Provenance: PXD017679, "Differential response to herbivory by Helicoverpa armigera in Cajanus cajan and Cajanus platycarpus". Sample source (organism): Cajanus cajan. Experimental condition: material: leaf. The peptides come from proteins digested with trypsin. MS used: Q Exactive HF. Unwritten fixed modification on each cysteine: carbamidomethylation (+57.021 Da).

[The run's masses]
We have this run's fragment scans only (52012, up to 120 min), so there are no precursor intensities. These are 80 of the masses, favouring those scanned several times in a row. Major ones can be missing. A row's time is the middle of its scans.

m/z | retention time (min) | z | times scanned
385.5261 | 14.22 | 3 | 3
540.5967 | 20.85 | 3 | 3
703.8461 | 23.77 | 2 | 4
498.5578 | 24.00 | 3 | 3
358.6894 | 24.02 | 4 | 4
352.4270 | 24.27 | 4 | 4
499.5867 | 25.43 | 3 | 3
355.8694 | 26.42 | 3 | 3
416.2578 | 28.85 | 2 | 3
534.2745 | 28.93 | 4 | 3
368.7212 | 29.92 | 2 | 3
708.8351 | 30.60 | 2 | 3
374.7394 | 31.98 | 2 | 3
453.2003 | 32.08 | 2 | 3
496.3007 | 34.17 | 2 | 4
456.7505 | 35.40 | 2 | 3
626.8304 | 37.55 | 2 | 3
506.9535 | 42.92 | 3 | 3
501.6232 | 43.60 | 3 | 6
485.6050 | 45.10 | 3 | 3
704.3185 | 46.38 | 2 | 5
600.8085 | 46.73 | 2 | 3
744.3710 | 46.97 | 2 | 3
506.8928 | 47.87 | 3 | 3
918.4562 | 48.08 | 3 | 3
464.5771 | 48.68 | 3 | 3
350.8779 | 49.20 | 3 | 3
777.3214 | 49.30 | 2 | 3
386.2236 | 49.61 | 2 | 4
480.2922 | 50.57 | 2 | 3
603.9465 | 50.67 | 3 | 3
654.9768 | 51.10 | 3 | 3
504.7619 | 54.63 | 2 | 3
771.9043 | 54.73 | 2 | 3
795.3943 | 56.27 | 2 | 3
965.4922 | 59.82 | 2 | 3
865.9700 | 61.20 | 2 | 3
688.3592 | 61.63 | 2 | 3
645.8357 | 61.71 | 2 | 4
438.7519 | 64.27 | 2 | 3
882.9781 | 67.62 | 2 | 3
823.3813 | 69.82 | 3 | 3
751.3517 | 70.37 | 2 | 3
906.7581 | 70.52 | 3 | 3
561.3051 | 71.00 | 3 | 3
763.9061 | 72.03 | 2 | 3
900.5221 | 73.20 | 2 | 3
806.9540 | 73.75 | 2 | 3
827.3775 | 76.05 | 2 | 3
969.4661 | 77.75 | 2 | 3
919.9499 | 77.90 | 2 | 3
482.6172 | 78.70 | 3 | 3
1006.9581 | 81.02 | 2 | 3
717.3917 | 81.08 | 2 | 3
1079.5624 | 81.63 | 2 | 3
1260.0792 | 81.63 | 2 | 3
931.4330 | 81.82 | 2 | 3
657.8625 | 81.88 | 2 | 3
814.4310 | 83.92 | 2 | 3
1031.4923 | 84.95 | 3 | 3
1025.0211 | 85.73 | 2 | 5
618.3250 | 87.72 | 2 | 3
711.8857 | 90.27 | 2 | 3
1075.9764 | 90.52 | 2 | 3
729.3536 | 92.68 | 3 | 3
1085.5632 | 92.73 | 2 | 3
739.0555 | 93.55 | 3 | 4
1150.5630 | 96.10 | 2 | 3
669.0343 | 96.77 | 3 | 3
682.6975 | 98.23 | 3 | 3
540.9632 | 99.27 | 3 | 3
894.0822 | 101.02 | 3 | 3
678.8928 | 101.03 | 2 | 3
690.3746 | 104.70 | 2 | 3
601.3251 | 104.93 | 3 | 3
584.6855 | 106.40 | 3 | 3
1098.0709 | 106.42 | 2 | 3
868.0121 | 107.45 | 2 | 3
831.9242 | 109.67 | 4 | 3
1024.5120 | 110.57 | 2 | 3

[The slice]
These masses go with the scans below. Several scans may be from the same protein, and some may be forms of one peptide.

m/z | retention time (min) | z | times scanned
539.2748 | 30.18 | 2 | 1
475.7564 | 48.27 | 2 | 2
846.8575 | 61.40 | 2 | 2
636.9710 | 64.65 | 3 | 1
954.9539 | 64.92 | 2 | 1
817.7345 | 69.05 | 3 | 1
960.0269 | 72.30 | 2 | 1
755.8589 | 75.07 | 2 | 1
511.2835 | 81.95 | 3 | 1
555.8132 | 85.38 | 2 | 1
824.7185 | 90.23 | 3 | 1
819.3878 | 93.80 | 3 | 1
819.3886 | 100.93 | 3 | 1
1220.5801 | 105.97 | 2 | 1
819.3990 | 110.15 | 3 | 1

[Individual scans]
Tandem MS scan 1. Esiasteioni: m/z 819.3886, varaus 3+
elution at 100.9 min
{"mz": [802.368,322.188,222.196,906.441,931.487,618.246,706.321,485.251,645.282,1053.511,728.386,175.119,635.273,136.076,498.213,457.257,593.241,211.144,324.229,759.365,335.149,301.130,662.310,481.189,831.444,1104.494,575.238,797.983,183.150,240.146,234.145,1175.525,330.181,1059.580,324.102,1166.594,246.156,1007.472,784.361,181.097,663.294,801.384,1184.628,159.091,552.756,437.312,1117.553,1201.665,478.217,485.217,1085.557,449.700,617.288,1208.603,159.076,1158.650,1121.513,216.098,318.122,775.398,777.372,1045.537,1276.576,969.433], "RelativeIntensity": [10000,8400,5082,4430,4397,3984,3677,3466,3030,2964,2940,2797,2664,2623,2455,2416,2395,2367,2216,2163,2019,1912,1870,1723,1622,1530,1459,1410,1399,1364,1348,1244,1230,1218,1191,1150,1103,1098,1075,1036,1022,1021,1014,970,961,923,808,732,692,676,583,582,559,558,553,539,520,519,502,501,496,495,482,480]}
Fragment ions: imm(Y) 136.08, b2 159.08, y2 234.15, y4 478.22, y5 593.24, y6 706.32, b8-17 777.37, y8 906.44, y9 1053.51, y10 1166.59
ID: GTPMRPGPM(+15.99)DAYLFSLIDEDSK
Match probability: 75%
Competing matches: GTPM(+15.99)RPGPMDAYLFSLIDEDSK, probability 15%
Positional isomers that this scan does not fully resolve.
Source protein: glucan endo-1,3-beta-D-glucosidase (KK1_038103, A0A151RD42)

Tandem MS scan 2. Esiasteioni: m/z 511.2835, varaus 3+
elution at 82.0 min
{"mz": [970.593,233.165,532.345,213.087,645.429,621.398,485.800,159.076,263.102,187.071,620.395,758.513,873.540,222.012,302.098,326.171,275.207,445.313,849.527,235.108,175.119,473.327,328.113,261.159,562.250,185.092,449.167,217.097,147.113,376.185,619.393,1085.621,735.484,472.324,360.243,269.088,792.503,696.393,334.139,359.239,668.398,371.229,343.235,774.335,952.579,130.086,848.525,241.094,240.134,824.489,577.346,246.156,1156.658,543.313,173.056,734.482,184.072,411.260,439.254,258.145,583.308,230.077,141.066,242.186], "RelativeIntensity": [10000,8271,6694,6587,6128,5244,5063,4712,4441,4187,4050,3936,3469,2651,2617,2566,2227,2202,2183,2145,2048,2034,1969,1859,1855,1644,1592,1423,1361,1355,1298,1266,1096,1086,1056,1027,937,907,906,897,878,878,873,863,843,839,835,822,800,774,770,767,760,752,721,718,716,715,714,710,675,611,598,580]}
Fragment ions: y1-17 130.09, y1 147.11, DA-28 internal 159.08, DP-28 internal 185.09, DA internal 187.07, DP internal 213.09, a2 233.17, FD-28 internal 235.11, LSG-18 internal 240.13, LK internal 242.19, LSG internal 258.15, b2 261.16, FD internal 263.10, y2 275.21, DAD internal 302.10, PDI internal 326.17, DPD internal 328.11, FDA internal 334.14, ILSG internal 371.23, b3 376.19, PDIL internal 439.25, y4 445.31, FDAD internal 449.17, y9^2 485.80, y5 532.35, y10^2 543.31, b5 562.25, PDILSG internal 583.31, y6 645.43, y7 758.51, b7 774.34, y8 873.54, y9-18 952.58, y9 970.59, y10 1085.62, y11 1156.66
ID: LFDADPDILSGLKK
Match probability: 99%
Source protein: glucan endo-1,3-beta-D-glucosidase (KK1_038103, A0A151RD42)
Probable co-eluting peptide: GDGGLFILAR/2 at m/z 509.79, with b2 173.06, y1 175.12, b3 230.08, y2 246.16, y3 359.24, y4 472.32, y5 619.39

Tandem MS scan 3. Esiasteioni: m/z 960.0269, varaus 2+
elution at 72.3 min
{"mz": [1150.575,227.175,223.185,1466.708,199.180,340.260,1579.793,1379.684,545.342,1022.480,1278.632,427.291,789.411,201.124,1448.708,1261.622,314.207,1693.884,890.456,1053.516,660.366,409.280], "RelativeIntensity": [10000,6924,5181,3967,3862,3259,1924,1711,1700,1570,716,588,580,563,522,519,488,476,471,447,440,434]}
Fragment ions: a2 199.18, IS internal 201.12, b2 227.18, IIS internal 314.21, b3 340.26, LIIS internal 427.29, y4 545.34, y5 660.37, y6 789.41, y7 890.46, y8 1053.52, y9 1150.58, y10-17 1261.62, y10 1278.63, y11 1379.68, y12-18 1448.71, y12 1466.71, y13 1579.79
ID: LLIISTQPYTEDEIRK
Match probability: 99%
Source protein: RuvB-like helicase (KK1_020446, A0A151UA79)

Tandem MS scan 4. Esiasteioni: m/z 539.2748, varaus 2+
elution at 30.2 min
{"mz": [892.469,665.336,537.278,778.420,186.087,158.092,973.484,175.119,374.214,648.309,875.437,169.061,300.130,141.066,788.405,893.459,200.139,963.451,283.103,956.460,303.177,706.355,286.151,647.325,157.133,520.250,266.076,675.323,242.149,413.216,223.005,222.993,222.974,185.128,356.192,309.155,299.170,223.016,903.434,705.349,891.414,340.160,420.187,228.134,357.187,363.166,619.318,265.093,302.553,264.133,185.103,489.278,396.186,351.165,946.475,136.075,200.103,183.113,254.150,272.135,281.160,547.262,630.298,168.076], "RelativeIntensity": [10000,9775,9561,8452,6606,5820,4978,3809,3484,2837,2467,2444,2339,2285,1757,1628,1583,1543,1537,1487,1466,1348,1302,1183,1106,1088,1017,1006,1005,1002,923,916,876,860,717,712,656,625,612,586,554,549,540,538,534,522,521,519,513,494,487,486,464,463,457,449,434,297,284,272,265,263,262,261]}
Fragment ions: imm(Y) 136.08, a2 158.09, b2-18 168.08, b2-17 169.06, y1 175.12, b2 186.09, AQ internal 200.10, NL-28 internal 200.14, NL internal 228.13, LQ internal 242.15, a3 272.14, b3-17 283.10, y2-17 286.15, ANL internal 299.17, b3 300.13, y2 303.18, NLQ internal 356.19, y3-17 357.19, QYA internal 363.17, y3 374.21, b4-17 396.19, b4 413.22, y4-17 520.25, y4 537.28, y5-17 648.31, y5 665.34, y6 778.42, y7-17 875.44, y7 892.47, b8 903.43, y8-17 946.48
ID: NANLQYAQR
Match probability: 99%
Source protein: glucan endo-1,3-beta-D-glucosidase (KK1_038103, A0A151RD42)

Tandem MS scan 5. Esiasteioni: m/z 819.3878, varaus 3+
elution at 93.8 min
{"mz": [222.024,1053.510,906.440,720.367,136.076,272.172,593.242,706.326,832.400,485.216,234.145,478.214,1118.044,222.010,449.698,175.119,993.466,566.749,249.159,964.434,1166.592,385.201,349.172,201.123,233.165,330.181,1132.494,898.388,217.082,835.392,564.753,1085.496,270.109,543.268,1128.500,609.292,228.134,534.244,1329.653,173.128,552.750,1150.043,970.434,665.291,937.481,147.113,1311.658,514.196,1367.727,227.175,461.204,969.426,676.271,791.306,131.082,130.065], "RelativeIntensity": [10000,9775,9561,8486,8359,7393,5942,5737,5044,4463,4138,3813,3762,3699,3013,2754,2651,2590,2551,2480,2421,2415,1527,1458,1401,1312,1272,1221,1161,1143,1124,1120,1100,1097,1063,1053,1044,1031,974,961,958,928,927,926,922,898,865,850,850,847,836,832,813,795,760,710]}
Fragment ions: a2 131.08, imm(Y) 136.08, y1 147.11, a3 228.13, y2 234.15, y3 349.17, PMR internal 385.20, y4 478.21, PGPM(+15.99)D internal 514.20, b5 543.27, y5 593.24, y6 706.33, y8 906.44, y9 1053.51, y10 1166.59, y11-18 1311.66, y11 1329.65
ID: GTPMRPGPM(+15.99)DAYLFSLIDEDSK
Match probability: 90%
Competing matches: GTPM(+15.99)RPGPMDAYLFSLIDEDSK, probability 5%
Positional isomers that this scan does not fully resolve.
Source protein: glucan endo-1,3-beta-D-glucosidase (KK1_038103, A0A151RD42)

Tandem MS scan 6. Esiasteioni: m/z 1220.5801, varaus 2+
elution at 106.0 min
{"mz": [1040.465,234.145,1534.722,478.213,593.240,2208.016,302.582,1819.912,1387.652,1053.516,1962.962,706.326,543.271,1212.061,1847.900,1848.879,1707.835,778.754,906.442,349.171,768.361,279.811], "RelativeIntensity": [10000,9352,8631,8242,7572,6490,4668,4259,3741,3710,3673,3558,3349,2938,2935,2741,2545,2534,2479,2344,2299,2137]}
Compared with scan 5, this peptide measures about 16.00 Da lighter. The peaks in common include that scan's b5, y2, y3, y4, y5, y6, y8 and y9.
Fragment ions: y2 234.15, y3 349.17, y4 478.21, b5 543.27, y5 593.24, y6 706.33, y8 906.44, b10 1040.47, y9 1053.52, prec-17^2 1212.06, b13 1387.65, b14 1534.72, b17 1847.90, b18 1962.96
ID: GTPMRPGPMDAYLFSLIDEDSK
Match probability: 90%
Source protein: glucan endo-1,3-beta-D-glucosidase (KK1_038103, A0A151RD42)

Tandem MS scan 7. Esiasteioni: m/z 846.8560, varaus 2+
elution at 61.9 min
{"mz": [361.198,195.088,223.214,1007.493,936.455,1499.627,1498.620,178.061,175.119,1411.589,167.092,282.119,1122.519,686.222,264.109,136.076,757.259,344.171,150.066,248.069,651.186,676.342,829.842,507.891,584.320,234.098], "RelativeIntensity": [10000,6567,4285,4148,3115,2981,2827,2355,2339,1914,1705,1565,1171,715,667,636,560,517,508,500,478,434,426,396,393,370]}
Fragment ions: imm(Y) 136.08, a2 167.09, y1 175.12, b2 195.09, SC internal 248.07, b3-18 264.11, b3 282.12, y2-17 344.17, y2 361.20, y5 676.34, b6 686.22, b7 757.26, y7 936.46, y8 1007.49, y9 1122.52, y11 1411.59, y12 1498.62, y12 iso1 1499.63
ID: GHSCEDAPYSLDWR
Match probability: 99%
Source protein: Cysteine proteinase RD21a (KK1_027857, A0A151S6D2)

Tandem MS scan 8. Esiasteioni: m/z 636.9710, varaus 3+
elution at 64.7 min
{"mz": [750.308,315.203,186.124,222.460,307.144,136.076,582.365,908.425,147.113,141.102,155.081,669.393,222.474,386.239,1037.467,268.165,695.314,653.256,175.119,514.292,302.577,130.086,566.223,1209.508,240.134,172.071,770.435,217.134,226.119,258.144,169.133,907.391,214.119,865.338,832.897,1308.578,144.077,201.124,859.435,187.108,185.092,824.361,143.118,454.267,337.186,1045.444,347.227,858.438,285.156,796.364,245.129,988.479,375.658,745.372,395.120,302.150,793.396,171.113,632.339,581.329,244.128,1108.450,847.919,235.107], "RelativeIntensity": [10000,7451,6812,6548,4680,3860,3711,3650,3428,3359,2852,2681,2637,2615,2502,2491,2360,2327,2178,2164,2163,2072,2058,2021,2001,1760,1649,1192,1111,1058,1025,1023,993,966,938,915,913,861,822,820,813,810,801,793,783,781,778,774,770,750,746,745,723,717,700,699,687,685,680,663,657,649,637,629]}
Fragment ions: y1-17 130.09, y1 147.11, a2 217.13, GLS-18 internal 240.13, b2 245.13, GLS internal 258.14, PGL internal 268.17, b3 302.15, y2 307.14, y7^2 375.66, PGLSV internal 454.27, y5 566.22, y6 653.26, y13-18^2 695.31, y7 750.31, y16^2 832.90, y8 865.34, y10 1108.45, y11 1209.51, y12 1308.58
ID: FPGLSVVTDKDPSSGDCK
Match probability: 99%
Source protein: glucan endo-1,3-beta-D-glucosidase (KK1_038103, A0A151RD42)

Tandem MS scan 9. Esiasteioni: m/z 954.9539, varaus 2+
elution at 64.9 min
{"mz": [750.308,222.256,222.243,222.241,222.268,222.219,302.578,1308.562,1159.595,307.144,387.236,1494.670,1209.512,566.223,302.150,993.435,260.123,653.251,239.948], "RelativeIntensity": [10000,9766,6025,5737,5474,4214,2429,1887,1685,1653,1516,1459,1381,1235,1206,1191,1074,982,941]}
Same neutral mass as scan 8, in a different charge state and at about the same time. The peaks in common include scan 8's b3, y2, y5, y6, y7, y11 and y12.
Fragment ions: b3 302.15, y2 307.14, y5 566.22, y6 653.25, y7 750.31, y9 993.44, b11 1159.60, y11 1209.51, y12 1308.56, y14 1494.67
ID: FPGLSVVTDKDPSSGDCK
Match probability: 99%
Source protein: glucan endo-1,3-beta-D-glucosidase (KK1_038103, A0A151RD42)

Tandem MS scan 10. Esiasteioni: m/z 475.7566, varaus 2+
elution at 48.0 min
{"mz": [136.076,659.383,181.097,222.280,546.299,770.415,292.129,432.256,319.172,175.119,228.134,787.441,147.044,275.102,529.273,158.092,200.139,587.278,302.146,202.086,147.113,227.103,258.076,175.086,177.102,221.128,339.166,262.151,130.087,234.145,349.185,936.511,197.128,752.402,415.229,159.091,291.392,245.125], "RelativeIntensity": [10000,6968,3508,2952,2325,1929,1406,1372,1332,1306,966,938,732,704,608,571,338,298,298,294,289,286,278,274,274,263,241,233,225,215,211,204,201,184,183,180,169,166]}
Fragment ions: imm(Y) 136.08, y1-17 158.09, y1 175.12, LN-28 internal 200.14, LN internal 228.13, y2-17 245.13, y2 262.15, b2-17 275.10, b2 292.13, y3-17 302.15, y3 319.17, y4-17 415.23, y4 432.26, y5-17 529.27, y5 546.30, y6 659.38, y7-17 770.42, y7 787.44
ID: YQLNIGSR
Match probability: 99%
Source protein: glucan endo-1,3-beta-D-glucosidase (KK1_038103, A0A151RD42)

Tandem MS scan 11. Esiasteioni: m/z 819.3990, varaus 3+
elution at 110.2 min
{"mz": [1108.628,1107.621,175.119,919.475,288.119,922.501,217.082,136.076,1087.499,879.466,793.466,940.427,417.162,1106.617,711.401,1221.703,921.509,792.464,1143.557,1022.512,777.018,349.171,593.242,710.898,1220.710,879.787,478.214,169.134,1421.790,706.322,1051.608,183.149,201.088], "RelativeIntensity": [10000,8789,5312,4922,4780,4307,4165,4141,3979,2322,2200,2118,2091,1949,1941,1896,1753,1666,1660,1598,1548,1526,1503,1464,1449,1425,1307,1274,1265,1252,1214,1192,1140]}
Fragment ions: imm(Y) 136.08, y5-18^2 288.12, y3 349.17, y4 478.21, y5 593.24, y6 706.32, y8 940.43, b10 1022.51, y9 1087.50
ID: GTPMRPGPIDAYLFSFIDEDSK
Match probability: 90%
Source protein: a variant or close relative of glucan endo-1,3-beta-D-glucosidase (KK1_038103, A0A151RD42)

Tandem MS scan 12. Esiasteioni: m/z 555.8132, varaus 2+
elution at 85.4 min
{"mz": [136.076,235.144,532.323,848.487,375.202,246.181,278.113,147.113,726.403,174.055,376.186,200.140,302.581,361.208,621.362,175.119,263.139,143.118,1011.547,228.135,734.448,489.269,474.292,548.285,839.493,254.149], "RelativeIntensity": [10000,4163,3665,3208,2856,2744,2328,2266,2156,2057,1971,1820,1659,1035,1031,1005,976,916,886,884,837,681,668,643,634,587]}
Fragment ions: imm(Y) 136.08, y1 147.11, NL-28 internal 200.14, NL internal 228.14, a2 235.14, y2 246.18, b2 263.14, YN internal 278.11, y3 361.21, NLF internal 375.20, FLD internal 376.19, y4 474.29, LFLD internal 489.27, y5 621.36, y6 734.45, y7 848.49, y8 1011.55
ID: VYNLFLDVK
Match probability: 99%
Source protein: RuvB-like helicase (KK1_020446, A0A151UA79)

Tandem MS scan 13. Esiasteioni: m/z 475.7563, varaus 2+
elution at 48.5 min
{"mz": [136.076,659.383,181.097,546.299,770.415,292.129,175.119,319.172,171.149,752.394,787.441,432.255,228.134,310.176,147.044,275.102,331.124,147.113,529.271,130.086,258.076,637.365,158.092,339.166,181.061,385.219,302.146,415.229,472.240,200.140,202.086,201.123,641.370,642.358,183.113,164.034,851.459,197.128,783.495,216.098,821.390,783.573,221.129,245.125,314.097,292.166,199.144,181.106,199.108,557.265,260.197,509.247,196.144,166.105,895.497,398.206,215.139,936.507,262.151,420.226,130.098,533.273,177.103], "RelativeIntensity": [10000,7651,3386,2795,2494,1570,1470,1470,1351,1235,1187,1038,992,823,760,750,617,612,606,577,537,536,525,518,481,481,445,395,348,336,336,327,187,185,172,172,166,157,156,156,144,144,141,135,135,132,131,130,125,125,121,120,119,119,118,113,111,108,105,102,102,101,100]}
Same precursor as scan 10. Shared peaks include that scan's b2, y1, y2, y3, y4, y5, y6 and y7.
Fragment ions: imm(Y) 136.08, y1-17 158.09, y1 175.12, LN-28 internal 200.14, LN internal 228.13, y2-17 245.13, y2 262.15, b2-17 275.10, b2 292.13, y3-17 302.15, y3 319.17, y7-18^2 385.22, y4-17 415.23, y4 432.26, y5-17 529.27, y5 546.30, y6-18 641.37, y6-17 642.36, y6 659.38, y7-17 770.42, y7 787.44
ID: YQLNIGSR
Match probability: 99%
Source protein: glucan endo-1,3-beta-D-glucosidase (KK1_038103, A0A151RD42)

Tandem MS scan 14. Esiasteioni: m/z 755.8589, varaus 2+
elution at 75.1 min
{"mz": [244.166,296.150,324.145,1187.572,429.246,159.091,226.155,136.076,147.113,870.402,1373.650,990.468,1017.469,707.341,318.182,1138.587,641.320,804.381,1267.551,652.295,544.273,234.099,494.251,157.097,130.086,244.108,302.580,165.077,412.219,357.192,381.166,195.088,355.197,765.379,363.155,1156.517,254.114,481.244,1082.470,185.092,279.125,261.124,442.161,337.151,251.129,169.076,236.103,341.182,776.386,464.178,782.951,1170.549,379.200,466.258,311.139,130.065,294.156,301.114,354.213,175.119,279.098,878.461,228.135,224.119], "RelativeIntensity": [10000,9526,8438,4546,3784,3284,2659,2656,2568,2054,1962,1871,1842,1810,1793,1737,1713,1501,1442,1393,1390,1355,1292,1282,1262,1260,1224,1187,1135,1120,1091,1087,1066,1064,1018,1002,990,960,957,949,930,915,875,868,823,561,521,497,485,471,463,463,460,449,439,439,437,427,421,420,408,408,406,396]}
Fragment ions: y1-17 130.09, imm(Y) 136.08, y1 147.11, imm(W) 159.09, y2-18 226.16, WG internal 244.11, y2 244.17, YD internal 279.10, a2 296.15, DGQ internal 301.11, FY internal 311.14, GLF internal 318.18, b2 324.15, y3-18 354.21, y3-17 355.20, WGL internal 357.19, b3-18 363.16, b3 381.17, y4-17 412.22, y4 429.25, YYD internal 442.16, YDGQ internal 464.18, a4 466.26, GLFY internal 481.24, b4 494.25, y5 544.27, b5 641.32, y6 707.34, a6 776.39, b6 804.38, y7 870.40, y8 1017.47, b8 1082.47, y10-17 1170.55, y10 1187.57, b10 1267.55, y11 1373.65
ID: HWGLFYYDGQPK
Match probability: 99%
Source protein: glucan endo-1,3-beta-D-glucosidase (KK1_038103, A0A151RD42)

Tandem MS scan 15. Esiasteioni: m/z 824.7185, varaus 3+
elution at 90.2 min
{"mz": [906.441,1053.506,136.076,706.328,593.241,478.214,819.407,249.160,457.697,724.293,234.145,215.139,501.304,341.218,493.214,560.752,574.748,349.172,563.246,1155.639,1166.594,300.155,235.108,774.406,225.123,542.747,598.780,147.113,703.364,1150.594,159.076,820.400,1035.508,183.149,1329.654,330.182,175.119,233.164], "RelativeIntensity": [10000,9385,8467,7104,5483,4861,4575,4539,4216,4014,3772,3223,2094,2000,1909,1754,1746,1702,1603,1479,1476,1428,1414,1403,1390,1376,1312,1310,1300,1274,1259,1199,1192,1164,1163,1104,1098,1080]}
Relative to scan 5, the neutral mass is about 15.99 Da heavier. Shared peaks include that scan's y3, y4, y5, y6, y8, y9, y10 and y11.
Fragment ions: imm(Y) 136.08, y1 147.11, b2 159.08, y2 234.15, AY internal 235.11, y3 349.17, y4 478.21, b11-18^2 563.25, y5 593.24, y6 706.33, y7 819.41, y8 906.44, y18^2 1035.51, y9 1053.51, y10 1166.59, y11 1329.65
ID: GTPM(+15.99)RPGPM(+15.99)DAYLFSLIDEDSK
Match probability: 98%
Source protein: glucan endo-1,3-beta-D-glucosidase (KK1_038103, A0A151RD42)

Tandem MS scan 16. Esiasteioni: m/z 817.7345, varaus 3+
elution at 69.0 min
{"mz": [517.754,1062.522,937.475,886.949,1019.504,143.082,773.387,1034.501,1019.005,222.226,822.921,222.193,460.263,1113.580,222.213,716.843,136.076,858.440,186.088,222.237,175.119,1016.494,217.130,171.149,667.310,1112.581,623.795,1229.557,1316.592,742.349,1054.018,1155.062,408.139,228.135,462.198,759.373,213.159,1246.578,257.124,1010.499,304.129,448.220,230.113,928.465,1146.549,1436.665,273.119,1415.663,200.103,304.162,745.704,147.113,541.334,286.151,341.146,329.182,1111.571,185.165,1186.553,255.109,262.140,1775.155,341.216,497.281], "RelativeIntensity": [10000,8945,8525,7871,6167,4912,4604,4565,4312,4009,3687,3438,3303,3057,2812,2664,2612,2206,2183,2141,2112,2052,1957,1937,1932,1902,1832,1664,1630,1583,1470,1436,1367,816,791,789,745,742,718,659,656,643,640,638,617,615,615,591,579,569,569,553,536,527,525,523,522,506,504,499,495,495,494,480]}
Fragment ions: imm(Y) 136.08, b2 143.08, y1 175.12, VL-28 internal 185.17, GQ internal 186.09, b3 200.10, VL internal 213.16, GAV internal 228.14, TGA internal 230.11, GQS-18 internal 255.11, AGQ internal 257.12, GQS internal 273.12, y2-18 286.15, y2 304.16, TGAV internal 329.18, PDGA internal 341.15, GAVL internal 341.22, y3 460.26, y9^2 517.75, y11^2 623.80, y12^2 667.31, y13^2 716.84, y6-17 742.35, y6 759.37, y14^2 773.39, y15^2 822.92, y16^2 858.44, y17^2 886.95, y18-18^2 928.47, y18^2 937.48, y19-17^2 1010.50, y9-18 1016.49, y19^2 1019.01, y19^2 iso1 1019.50, y9 1034.50, y20-17^2 1054.02, y20^2 1062.52, y22-17^2 1146.55, y22^2 1155.06, y11-17 1229.56, y11 1246.58, y12-17 1316.59, y13-17 1415.66
ID: AAGQSYTGAVLVSPDGAFPSDRER
Match probability: 99%
Source protein: VDE lipocalin domain-containing protein (KK1_023911, A0A151TKK9)

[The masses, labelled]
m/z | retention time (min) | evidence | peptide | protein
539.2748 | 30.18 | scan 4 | NANLQYAQR | glucan endo-1,3-beta-D-glucosidase (A0A151RD42)
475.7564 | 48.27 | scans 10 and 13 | YQLNIGSR | glucan endo-1,3-beta-D-glucosidase (A0A151RD42)
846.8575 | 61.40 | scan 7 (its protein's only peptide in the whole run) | GHSCEDAPYSLDWR | Cysteine proteinase RD21a (A0A151S6D2) (rests on one peptide)
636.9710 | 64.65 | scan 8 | FPGLSVVTDKDPSSGDCK | glucan endo-1,3-beta-D-glucosidase (A0A151RD42)
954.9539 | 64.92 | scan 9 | FPGLSVVTDKDPSSGDCK | glucan endo-1,3-beta-D-glucosidase (A0A151RD42)
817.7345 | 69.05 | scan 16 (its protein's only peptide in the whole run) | AAGQSYTGAVLVSPDGAFPSDRER | VDE lipocalin domain-containing protein (A0A151TKK9) (rests on one peptide)
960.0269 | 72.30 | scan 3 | LLIISTQPYTEDEIRK | RuvB-like helicase (A0A151UA79)
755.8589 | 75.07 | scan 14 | HWGLFYYDGQPK | glucan endo-1,3-beta-D-glucosidase (A0A151RD42)
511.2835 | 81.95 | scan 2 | LFDADPDILSGLKK | glucan endo-1,3-beta-D-glucosidase (A0A151RD42)
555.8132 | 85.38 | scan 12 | VYNLFLDVK | RuvB-like helicase (A0A151UA79)
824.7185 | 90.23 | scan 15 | GTPM(+15.99)RPGPM(+15.99)DAYLFSLIDEDSK | glucan endo-1,3-beta-D-glucosidase (A0A151RD42)
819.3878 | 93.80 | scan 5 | GTPMRPGPM(+15.99)DAYLFSLIDEDSK (site uncertain) | glucan endo-1,3-beta-D-glucosidase (A0A151RD42)
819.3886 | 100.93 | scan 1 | GTPMRPGPM(+15.99)DAYLFSLIDEDSK (site uncertain) | glucan endo-1,3-beta-D-glucosidase (A0A151RD42)
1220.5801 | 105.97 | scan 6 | GTPMRPGPMDAYLFSLIDEDSK | glucan endo-1,3-beta-D-glucosidase (A0A151RD42)
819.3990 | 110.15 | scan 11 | GTPMRPGPIDAYLFSFIDEDSK | a variant or close relative of glucan endo-1,3-beta-D-glucosidase (A0A151RD42)

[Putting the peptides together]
- Scans 1, 2, 4, 5, 6, 8, 9, 10, 11, 13, 14 and 15: 7 peptides of glucan endo-1,3-beta-D-glucosidase (KK1_038103, A0A151RD42) or of its close relatives.
- Scans 3 and 12: 2 peptides of RuvB-like helicase (KK1_020446, A0A151UA79). These scans cover residues 351-366 and 426-434 of its 465 residues.